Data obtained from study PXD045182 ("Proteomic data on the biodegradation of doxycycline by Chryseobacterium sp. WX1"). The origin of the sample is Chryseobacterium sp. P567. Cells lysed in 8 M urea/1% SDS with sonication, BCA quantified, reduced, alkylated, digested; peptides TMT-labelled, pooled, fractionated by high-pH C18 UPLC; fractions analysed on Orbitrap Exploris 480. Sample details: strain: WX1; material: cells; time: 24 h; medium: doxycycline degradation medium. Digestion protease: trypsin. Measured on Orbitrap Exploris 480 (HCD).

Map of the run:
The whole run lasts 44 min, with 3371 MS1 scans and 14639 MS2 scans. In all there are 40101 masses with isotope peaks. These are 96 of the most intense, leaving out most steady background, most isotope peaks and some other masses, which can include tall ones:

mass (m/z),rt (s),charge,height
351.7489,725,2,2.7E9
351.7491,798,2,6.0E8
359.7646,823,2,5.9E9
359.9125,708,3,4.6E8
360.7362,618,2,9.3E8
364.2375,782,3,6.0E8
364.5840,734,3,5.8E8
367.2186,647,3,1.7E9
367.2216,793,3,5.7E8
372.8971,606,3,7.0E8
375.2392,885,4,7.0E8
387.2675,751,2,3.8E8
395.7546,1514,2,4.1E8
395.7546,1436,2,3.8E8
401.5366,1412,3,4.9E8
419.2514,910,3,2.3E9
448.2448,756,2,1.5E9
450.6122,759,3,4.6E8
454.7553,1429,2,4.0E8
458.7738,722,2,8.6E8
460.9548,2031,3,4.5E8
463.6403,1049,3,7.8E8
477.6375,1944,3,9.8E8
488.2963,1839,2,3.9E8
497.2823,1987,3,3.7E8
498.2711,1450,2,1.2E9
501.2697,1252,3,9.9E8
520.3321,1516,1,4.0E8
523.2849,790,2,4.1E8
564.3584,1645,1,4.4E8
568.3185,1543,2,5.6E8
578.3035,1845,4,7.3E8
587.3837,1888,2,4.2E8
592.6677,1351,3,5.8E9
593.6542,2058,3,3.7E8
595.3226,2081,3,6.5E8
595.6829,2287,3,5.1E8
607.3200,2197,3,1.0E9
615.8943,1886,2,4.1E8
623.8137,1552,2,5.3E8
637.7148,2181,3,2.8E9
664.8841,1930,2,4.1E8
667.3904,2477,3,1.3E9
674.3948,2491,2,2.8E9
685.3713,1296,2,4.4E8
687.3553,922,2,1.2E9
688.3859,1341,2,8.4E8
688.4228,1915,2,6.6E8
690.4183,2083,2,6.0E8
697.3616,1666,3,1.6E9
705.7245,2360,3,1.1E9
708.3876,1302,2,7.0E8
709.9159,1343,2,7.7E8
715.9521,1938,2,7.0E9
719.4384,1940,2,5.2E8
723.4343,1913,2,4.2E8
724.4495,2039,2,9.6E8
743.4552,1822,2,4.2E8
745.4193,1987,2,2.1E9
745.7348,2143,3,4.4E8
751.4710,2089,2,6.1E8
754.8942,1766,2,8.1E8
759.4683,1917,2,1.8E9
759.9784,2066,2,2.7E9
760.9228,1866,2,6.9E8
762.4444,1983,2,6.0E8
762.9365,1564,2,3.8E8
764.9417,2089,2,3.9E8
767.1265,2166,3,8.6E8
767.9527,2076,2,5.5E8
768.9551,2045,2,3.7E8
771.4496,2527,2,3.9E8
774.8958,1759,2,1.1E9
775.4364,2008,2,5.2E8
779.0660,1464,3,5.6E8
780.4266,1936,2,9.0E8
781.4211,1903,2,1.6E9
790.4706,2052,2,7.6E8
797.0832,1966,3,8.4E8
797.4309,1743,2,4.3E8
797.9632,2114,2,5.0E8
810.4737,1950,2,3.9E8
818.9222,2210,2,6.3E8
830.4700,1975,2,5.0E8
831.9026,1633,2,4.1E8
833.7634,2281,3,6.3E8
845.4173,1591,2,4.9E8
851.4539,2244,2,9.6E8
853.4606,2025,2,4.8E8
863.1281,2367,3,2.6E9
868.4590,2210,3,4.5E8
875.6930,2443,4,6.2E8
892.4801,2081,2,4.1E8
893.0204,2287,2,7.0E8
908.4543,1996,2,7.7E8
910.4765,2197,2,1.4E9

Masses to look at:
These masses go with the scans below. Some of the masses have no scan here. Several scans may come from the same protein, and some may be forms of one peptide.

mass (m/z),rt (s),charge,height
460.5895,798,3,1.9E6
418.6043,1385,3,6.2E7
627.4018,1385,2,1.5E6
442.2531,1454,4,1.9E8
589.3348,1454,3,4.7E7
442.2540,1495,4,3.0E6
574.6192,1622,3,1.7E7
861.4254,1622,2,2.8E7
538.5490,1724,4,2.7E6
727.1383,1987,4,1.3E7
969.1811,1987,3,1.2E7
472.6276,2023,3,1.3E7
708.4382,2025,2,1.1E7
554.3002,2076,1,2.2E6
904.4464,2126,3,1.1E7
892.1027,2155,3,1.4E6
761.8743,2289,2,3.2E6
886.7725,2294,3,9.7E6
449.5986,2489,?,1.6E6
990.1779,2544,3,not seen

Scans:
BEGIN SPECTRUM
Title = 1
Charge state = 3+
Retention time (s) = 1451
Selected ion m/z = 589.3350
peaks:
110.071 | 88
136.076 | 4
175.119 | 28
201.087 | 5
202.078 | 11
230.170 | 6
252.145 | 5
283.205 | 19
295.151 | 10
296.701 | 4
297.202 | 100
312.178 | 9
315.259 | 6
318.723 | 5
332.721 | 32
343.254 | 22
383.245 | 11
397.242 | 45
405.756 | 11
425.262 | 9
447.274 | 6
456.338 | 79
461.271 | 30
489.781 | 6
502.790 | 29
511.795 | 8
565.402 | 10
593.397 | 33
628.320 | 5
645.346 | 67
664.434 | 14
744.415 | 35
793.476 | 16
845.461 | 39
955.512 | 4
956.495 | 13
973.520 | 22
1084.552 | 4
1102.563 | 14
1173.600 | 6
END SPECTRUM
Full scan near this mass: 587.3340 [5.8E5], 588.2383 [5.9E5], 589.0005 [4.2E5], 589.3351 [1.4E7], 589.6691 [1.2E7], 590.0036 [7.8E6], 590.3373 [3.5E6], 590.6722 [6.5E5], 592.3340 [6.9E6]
Rank 1: (+229.16)-ILHAEQTVGYIHR
Estimated probability: 99%
Annotated peaks: b3^2 at 297.202 | immonium H at 110.071 | b2 at 456.338 | y5 at 645.346 | b5^2 at 397.242 | y7 at 845.461 | y6 at 744.415 | b3 at 593.397 | b4^2 at 332.721 | b6^2 at 461.271 | b7-H2O^2 at 502.790 | y1 at 175.119 | b1 at 343.254 | y8 at 973.520 | b5 at 793.476 | b4 at 664.434 | y9 at 1102.563 | y8-NH3 at 956.495 | y2-NH3 at 295.151 | a3 at 565.402 | y2 at 312.178 | y3 at 425.262 | b7^2 at 511.795 | a1 at 315.259 | intact tag at 230.170 | y10 at 1173.600 | y5-NH3 at 628.320 | internal AE at 201.087 | y9-H2O at 1084.552 | y8-H2O at 955.512 | immonium Y at 136.076

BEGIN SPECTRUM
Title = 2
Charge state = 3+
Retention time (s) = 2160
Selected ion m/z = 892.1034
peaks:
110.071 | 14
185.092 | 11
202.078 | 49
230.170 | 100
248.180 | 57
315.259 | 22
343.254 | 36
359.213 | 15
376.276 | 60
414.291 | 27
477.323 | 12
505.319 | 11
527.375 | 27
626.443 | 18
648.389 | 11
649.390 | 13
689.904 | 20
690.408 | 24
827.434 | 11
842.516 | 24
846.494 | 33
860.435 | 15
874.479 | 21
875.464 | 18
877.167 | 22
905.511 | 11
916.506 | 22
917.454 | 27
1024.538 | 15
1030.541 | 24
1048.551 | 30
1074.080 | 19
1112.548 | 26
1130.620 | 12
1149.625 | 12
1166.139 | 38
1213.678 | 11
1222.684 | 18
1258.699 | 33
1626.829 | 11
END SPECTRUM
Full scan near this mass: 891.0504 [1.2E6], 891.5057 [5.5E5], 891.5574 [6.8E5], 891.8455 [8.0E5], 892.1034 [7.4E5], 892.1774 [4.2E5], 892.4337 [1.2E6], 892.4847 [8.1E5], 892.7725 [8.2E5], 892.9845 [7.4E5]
Rank 1: (+229.16)-IELC(+57.02)DGLSEGGTTPDFETM(+15.99)K(+229.16)
Estimated probability: 90%
Annotated peaks: intact tag at 230.170 | y1 at 376.276 | b1 at 343.254 | y7-CH4SO at 1048.551 | b6 at 917.454 | y7 at 1112.548 | b7 at 1030.541 | a1 at 315.259 | b5 at 860.435

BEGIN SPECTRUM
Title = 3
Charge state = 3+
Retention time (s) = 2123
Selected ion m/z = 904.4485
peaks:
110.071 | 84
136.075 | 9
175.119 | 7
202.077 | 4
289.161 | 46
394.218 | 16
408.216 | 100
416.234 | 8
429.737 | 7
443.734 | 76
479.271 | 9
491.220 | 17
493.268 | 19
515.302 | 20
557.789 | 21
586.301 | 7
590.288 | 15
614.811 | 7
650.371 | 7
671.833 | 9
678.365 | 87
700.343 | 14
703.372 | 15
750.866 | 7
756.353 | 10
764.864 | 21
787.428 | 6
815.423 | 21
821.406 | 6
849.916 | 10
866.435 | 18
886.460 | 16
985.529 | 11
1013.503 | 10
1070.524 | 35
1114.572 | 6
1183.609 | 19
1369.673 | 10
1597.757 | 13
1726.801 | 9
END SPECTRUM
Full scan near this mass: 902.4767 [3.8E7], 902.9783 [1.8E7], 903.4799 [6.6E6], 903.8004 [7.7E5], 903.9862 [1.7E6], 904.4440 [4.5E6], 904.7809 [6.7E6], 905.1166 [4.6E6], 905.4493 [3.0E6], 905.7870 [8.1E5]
Rank 1: (+229.16)-GEVYHAVEGGNGELGFYLVSDGGR
Estimated probability: 99%
Annotated peaks: b5^2 at 408.216 | b4 at 678.365 | immonium H at 110.071 | b6^2 at 443.734 | y3 at 289.161 | y10 at 1070.524 | b5 at 815.423 | b8^2 at 557.789 | b13^2 at 764.864 | b3 at 515.302 | b7^2 at 493.268 | y11 at 1183.609 | y8 at 866.435 | y5 at 491.220 | b6 at 886.460 | y7 at 703.372 | y6 at 590.288 | b12^2 at 700.343 | y16 at 1597.757 | b7 at 985.529 | y9 at 1013.503 | y13 at 1369.673 | b15^2 at 849.916 | b13-NH3^2 at 756.353 | b11^2 at 671.833 | immonium Y at 136.075 | y17 at 1726.801 | b2 at 416.234 | a4 at 650.371 | b9^2 at 586.301 | b10^2 at 614.811 | y1 at 175.119 | a5 at 787.428 | b8 at 1114.572 | b14^2 at 821.406

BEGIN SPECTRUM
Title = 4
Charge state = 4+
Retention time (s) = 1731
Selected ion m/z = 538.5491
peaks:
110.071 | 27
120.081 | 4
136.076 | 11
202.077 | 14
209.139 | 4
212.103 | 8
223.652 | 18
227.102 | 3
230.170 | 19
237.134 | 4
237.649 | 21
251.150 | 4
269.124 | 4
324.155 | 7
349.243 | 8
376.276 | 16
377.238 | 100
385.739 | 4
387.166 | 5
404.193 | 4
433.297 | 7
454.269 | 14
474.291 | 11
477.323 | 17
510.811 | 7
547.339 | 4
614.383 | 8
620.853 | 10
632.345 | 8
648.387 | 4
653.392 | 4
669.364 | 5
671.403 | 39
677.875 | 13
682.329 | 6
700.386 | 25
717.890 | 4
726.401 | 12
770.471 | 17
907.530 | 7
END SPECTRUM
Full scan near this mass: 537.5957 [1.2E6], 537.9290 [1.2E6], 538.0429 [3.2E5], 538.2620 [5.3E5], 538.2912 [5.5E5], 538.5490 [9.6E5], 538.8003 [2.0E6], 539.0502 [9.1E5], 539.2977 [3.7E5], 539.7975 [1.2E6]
Rank 1: (+229.16)-FPPEPNGYLHVGHTK(+229.16)
Estimated probability: 99%
Annotated peaks: b1 at 377.238 | y4 at 671.403 | immonium H at 110.071 | b4 at 700.386 | intact tag at 230.170 | y2 at 477.323 | y5 at 770.471 | y1 at 376.276 | y6^2 at 454.269 | y10^2 at 677.875 | y11^2 at 726.401 | b2 at 474.291 | immonium Y at 136.076 | y9^2 at 620.853 | y3 at 614.383 | internal PN at 212.103 | a1 at 349.243 | y6 at 907.530 | internal PPE at 324.155 | y7^2 at 510.811 | internal PNGYLH at 682.329 | y10-NH3^2 at 669.364 | y4-H2O at 653.392 | immonium F at 120.081 | internal PNG at 269.124 | internal HV at 237.134 | internal HV-CO at 209.139 | y11-NH3^2 at 717.890 | internal LH at 251.150 | y5^2 at 385.739 | internal PE at 227.102

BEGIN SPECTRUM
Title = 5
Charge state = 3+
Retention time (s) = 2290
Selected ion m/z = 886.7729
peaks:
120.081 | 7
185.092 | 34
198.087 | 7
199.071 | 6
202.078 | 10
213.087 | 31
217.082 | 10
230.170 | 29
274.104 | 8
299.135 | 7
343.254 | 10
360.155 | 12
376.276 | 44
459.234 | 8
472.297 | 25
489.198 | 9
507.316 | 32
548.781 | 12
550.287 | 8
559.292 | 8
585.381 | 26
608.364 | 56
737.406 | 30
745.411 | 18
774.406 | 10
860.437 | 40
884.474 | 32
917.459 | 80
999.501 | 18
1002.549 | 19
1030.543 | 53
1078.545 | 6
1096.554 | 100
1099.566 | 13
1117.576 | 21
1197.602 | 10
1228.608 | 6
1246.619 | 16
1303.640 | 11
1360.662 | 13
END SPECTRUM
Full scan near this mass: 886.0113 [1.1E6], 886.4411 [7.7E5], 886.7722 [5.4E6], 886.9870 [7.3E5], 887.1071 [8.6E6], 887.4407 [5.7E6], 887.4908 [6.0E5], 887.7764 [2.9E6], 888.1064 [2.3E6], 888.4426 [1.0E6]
Against scan 2, this peptide measures about 15.99 Da lighter. Recurring here: that scan's b1, b5, b6, b7 and y1. Shifted by that mass: scan 2's y7 to 1096.554.
Rank 1: (+229.16)-IELC(+57.02)DGLSEGGTTPDFETMK(+229.16)
Estimated probability: 99%
Annotated peaks: y7 at 1096.554 | b6 at 917.459 | y3 at 608.364 | b7 at 1030.543 | y1 at 376.276 | b5 at 860.437 | internal PD-CO at 185.092 | y2 at 507.316 | y5 at 884.474 | internal PD at 213.087 | y4 at 737.406 | intact tag at 230.170 | b3 at 585.381 | b2 at 472.297 | b8 at 1117.576 | a7 at 1002.549 | y6 at 999.501 | b4 at 745.411 | b9 at 1246.619 | b11 at 1360.662 | b8-H2O at 1099.566 | y7^2 at 548.781 | internal PDF at 360.155 | b10 at 1303.640 | internal SE at 217.082 | b1 at 343.254 | y8 at 1197.602 | internal PDFE at 489.198 | internal SEG at 274.104 | immonium F at 120.081 | internal SE-H2O at 199.071 | y7-H2O at 1078.545 | b9-H2O at 1228.608

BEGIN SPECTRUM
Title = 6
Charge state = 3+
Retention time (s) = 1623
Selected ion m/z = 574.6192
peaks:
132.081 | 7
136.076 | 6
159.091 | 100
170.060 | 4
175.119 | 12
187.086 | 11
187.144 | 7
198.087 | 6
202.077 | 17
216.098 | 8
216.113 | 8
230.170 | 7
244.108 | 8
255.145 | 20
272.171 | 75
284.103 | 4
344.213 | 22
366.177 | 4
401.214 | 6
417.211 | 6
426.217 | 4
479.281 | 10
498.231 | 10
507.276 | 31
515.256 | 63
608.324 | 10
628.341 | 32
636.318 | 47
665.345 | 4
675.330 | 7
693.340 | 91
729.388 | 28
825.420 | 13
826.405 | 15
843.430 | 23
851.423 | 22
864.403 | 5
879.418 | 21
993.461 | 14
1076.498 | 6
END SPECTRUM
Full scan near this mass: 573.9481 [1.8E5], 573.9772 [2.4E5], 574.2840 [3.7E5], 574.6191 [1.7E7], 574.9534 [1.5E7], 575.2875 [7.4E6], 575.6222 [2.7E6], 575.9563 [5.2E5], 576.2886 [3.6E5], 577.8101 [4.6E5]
Rank 1: (+229.16)-NYEGWNTINEPR
Estimated probability: 99%
Annotated peaks: immonium W at 159.091 | b4 at 693.340 | y2 at 272.171 | y4 at 515.256 | b3 at 636.318 | y5 at 628.341 | b2 at 507.276 | y6 at 729.388 | y7 at 843.430 | a5 at 851.423 | b1 at 344.213 | b5 at 879.418 | y2-NH3 at 255.145 | y7-NH3 at 826.405 | b6 at 993.461 | y7-H2O at 825.420 | y1 at 175.119 | a2 at 479.281 | a3 at 608.324 | y4-NH3 at 498.231 | internal NT at 216.098 | internal GW-CO at 216.113 | internal GW at 244.108 | intact tag at 230.170 | b4-H2O at 675.330 | b7-H2O at 1076.498 | immonium Y at 136.076 | internal NT-H2O at 198.087 | y3 at 401.214 | a4 at 665.345

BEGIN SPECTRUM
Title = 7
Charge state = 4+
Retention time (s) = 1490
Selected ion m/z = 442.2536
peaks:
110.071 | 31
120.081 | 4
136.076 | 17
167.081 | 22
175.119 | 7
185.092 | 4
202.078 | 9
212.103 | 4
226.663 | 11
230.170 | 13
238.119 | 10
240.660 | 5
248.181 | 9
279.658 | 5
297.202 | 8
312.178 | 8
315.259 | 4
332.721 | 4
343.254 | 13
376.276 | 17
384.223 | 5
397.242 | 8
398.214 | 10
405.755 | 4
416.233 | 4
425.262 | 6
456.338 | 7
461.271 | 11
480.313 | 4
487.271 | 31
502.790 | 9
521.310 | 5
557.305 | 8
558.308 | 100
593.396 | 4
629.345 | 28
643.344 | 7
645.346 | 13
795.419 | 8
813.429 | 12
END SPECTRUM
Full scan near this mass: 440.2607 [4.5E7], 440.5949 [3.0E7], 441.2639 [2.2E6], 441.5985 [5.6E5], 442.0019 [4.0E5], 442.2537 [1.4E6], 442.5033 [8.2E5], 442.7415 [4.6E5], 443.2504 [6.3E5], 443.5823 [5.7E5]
The same neutral mass as scan 1, at another charge. Shared peaks include that scan's b3^2, b4^2, b5^2, b6^2, y1, y2, y3 and y5.
Rank 1: (+229.16)-ILHAEQTVGYIHR
Estimated probability: 99%
Annotated peaks: immonium H at 110.071 | immonium Y at 136.076 | y5 at 645.346 | intact tag at 230.170 | b1 at 343.254 | b6^2 at 461.271 | b7-H2O^2 at 502.790 | b5^2 at 397.242 | b3^2 at 297.202 | y2 at 312.178 | y1 at 175.119 | b2 at 456.338 | y3 at 425.262 | a1 at 315.259 | b4^2 at 332.721 | b3 at 593.396

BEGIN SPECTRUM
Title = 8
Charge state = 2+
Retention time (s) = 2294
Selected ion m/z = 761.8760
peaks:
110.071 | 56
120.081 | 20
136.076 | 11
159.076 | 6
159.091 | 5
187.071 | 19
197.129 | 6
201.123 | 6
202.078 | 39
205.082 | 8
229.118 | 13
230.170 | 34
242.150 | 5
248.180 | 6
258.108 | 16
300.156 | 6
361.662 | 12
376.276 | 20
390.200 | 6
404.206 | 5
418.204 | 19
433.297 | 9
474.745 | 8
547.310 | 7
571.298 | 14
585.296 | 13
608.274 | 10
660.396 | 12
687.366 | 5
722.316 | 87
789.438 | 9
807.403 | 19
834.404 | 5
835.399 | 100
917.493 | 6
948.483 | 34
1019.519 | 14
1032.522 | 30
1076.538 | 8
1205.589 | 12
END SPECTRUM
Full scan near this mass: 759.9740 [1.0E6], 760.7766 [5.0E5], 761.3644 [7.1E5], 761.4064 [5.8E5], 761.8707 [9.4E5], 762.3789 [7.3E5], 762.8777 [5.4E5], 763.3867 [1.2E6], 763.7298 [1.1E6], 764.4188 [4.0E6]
Rank 1: (+229.16)-C(+57.02)SMNIIAGELDA
Estimated probability: 99%
Annotated peaks: b5 at 835.399 | b4 at 722.316 | intact tag at 230.170 | b6 at 948.483 | y2-H2O at 187.071 | a5 at 807.403 | internal AGE at 258.108 | b7 at 1019.519 | internal LD at 229.118 | b9 at 1205.589 | b3 at 608.274 | y2 at 205.082 | b8 at 1076.538 | y3-H2O at 300.156 | internal LD-CO at 201.123 | b1 at 390.200 | internal IAG at 242.150

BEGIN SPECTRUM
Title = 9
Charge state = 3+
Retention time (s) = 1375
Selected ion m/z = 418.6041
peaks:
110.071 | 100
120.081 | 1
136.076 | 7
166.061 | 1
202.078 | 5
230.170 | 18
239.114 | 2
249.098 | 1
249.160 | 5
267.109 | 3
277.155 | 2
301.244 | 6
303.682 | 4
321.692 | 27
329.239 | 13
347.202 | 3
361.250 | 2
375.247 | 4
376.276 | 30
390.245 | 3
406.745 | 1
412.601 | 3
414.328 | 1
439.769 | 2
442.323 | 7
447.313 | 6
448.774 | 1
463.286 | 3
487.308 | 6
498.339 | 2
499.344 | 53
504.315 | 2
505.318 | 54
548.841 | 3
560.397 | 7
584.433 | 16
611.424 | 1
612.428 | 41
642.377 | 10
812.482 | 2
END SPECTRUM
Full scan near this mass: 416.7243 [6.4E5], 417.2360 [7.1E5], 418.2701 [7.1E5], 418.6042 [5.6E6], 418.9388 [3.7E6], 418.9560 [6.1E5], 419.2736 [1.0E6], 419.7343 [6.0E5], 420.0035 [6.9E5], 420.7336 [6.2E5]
Rank 1: (+229.16)-VIGLHEK(+229.16)
Estimated probability: 99%
Annotated peaks: immonium H at 110.071 | y2 at 505.318 | b3 at 499.344 | b4 at 612.428 | y1 at 376.276 | y3^2 at 321.692 | intact tag at 230.170 | a4 at 584.433 | b1 at 329.239 | y3 at 642.377 | b2 at 442.323 | a1 at 301.244 | y2-H2O at 487.308 | b5^2 at 375.247 | p-H2O^3 at 412.601 | internal HE at 267.109 | y6^2 at 463.286 | internal HE-CO at 239.114 | b6^2 at 439.769 | y5 at 812.482 | a2 at 414.328 | internal HE-H2O at 249.098 | y5^2 at 406.745

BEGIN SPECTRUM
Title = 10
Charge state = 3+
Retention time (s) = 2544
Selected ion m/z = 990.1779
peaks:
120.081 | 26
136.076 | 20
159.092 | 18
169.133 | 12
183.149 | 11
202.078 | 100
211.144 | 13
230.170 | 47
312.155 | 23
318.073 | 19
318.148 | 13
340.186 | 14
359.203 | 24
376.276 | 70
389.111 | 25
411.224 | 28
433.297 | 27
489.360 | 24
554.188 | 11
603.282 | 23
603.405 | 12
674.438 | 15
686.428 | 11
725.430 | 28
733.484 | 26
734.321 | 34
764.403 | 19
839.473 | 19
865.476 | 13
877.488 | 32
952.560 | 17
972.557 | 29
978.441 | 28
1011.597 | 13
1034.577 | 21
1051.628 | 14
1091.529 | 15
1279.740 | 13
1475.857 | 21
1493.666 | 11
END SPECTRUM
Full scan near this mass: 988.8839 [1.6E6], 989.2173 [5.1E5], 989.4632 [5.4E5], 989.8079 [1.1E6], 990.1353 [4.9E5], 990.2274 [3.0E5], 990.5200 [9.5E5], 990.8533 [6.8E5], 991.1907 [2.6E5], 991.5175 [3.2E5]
Rank 1: (+229.16)-EEDMPFLEDGTPVDIVLNPLGVPSR
Estimated probability: 90%
Annotated peaks: intact tag at 230.170 | b4 at 734.321 | y7 at 725.430 | b6 at 978.441 | immonium F at 120.081 | y3 at 359.203 | b3 at 603.282 | internal PVD at 312.155 | y14 at 1475.857 | y8 at 839.473 | y9 at 952.560 | b7 at 1091.529 | y10 at 1051.628 | y12 at 1279.740 | b11 at 1493.666

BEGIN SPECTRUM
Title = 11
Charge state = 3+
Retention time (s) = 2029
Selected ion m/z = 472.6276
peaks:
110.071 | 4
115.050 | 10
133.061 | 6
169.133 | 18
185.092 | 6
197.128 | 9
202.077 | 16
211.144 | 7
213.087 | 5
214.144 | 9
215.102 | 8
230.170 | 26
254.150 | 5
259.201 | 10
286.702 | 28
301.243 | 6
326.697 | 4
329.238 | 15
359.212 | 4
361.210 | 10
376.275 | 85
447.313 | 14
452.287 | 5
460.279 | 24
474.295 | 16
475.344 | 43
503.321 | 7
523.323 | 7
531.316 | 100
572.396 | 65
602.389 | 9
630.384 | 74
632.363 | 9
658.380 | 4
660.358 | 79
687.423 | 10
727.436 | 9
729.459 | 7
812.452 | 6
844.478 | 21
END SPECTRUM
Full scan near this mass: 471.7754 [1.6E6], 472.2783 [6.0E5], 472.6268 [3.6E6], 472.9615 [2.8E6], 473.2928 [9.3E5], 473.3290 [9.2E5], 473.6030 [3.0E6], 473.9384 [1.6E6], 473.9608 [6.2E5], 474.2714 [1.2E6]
Rank 1: (+229.16)-VMAVVDPVK(+229.16)
Estimated probability: 99%
Annotated peaks: b3 at 531.316 | y1 at 376.275 | b4 at 630.384 | y3 at 572.396 | y2 at 475.344 | y3^2 at 286.702 | intact tag at 230.170 | b2 at 460.279 | b6 at 844.478 | internal PV-CO at 169.133 | b1 at 329.238 | y4 at 687.423 | a4 at 602.389 | internal PV at 197.128 | internal VD at 215.102 | b5 at 729.459 | a3 at 503.321 | a1 at 301.243 | internal DP-CO at 185.092 | internal DP at 213.087

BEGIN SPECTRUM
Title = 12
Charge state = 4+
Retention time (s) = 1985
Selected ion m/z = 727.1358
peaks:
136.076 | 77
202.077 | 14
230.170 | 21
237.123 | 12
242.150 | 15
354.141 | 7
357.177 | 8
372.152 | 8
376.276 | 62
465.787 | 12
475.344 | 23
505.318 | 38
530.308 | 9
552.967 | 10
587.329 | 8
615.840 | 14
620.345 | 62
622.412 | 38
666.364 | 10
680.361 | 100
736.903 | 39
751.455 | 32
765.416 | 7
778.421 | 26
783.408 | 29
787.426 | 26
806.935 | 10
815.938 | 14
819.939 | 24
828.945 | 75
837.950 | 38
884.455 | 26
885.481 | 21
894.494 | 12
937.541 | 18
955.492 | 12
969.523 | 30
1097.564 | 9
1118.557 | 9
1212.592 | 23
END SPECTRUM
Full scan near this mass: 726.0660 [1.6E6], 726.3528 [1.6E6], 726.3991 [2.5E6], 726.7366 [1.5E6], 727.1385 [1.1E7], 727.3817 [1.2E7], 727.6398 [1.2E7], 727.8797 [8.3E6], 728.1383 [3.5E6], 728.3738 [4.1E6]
Rank 1: (+229.16)-VEK(+229.16)DENGEITTIYATYDEK(+229.16)
Estimated probability: 99%
Annotated peaks: b8^2 at 680.361 | immonium Y at 136.076 | b11-H2O^2 at 828.945 | y1 at 376.276 | y3 at 620.345 | b9^2 at 736.903 | y2 at 505.318 | b11^2 at 837.950 | y4 at 783.408 | b10^2 at 787.426 | y5 at 884.455 | b10-H2O^2 at 778.421 | intact tag at 230.170 | b12-H2O^2 at 885.481 | b7^2 at 615.840 | b12^2 at 894.494 | y6 at 955.492 | b4^2 at 465.787 | b5^2 at 530.308 | y7 at 1118.557 | b6^2 at 587.329

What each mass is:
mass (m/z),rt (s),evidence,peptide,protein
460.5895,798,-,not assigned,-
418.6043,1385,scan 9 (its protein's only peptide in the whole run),(+229.16)-VIGLHEK(+229.16),Uncharacterized protein (A0A411DPQ5) (rests on one peptide)
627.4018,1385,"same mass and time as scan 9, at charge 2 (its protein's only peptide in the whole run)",(+229.16)-VIGLHEK(+229.16),Uncharacterized protein (A0A411DPQ5) (rests on one peptide)
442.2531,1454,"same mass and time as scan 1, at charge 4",(+229.16)-ILHAEQTVGYIHR,nuoD
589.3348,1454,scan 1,(+229.16)-ILHAEQTVGYIHR,nuoD
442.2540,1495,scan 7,(+229.16)-ILHAEQTVGYIHR,nuoD
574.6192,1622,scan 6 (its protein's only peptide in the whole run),(+229.16)-NYEGWNTINEPR,DUF4835 family protein (A0A411DPA6) (rests on one peptide)
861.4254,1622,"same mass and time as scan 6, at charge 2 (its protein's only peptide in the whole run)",(+229.16)-NYEGWNTINEPR,DUF4835 family protein (A0A411DPA6) (rests on one peptide)
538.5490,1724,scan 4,(+229.16)-FPPEPNGYLHVGHTK(+229.16),Glutamine--tRNA ligase (A0A411DJ36)
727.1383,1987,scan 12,(+229.16)-VEK(+229.16)DENGEITTIYATYDEK(+229.16),Glutamine--tRNA ligase (A0A411DJ36)
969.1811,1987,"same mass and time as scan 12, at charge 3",(+229.16)-VEK(+229.16)DENGEITTIYATYDEK(+229.16),Glutamine--tRNA ligase (A0A411DJ36)
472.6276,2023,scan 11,(+229.16)-VMAVVDPVK(+229.16),Glutamine--tRNA ligase (A0A411DJ36)
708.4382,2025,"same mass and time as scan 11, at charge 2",(+229.16)-VMAVVDPVK(+229.16),Glutamine--tRNA ligase (A0A411DJ36)
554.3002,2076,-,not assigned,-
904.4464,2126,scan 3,(+229.16)-GEVYHAVEGGNGELGFYLVSDGGR,nuoD
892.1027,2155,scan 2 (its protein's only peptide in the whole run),(+229.16)-IELC(+57.02)DGLSEGGTTPDFETM(+15.99)K(+229.16),cutC (rests on one peptide)
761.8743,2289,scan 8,(+229.16)-C(+57.02)SMNIIAGELDA,nuoD
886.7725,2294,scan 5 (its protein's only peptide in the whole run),(+229.16)-IELC(+57.02)DGLSEGGTTPDFETMK(+229.16),cutC (rests on one peptide)
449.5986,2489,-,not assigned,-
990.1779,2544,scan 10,(+229.16)-EEDMPFLEDGTPVDIVLNPLGVPSR,rpoB

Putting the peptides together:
- Scans 1, 3, 7 and 8: 3 peptides of NADH-quinone oxidoreductase subunit D (nuoD, A0A1N7NZT7, Chryseobacterium gambrini). These scans cover residues 50-62, 338-361 and 396-407 of its 407 residues.
- Scans 4, 11 and 12: 3 peptides of Glutamine--tRNA ligase (EU348_03950, A0A411DJ36, Chryseobacterium indologenes). These scans cover residues 32-46, 344-352 and 425-443 of its 557 residues.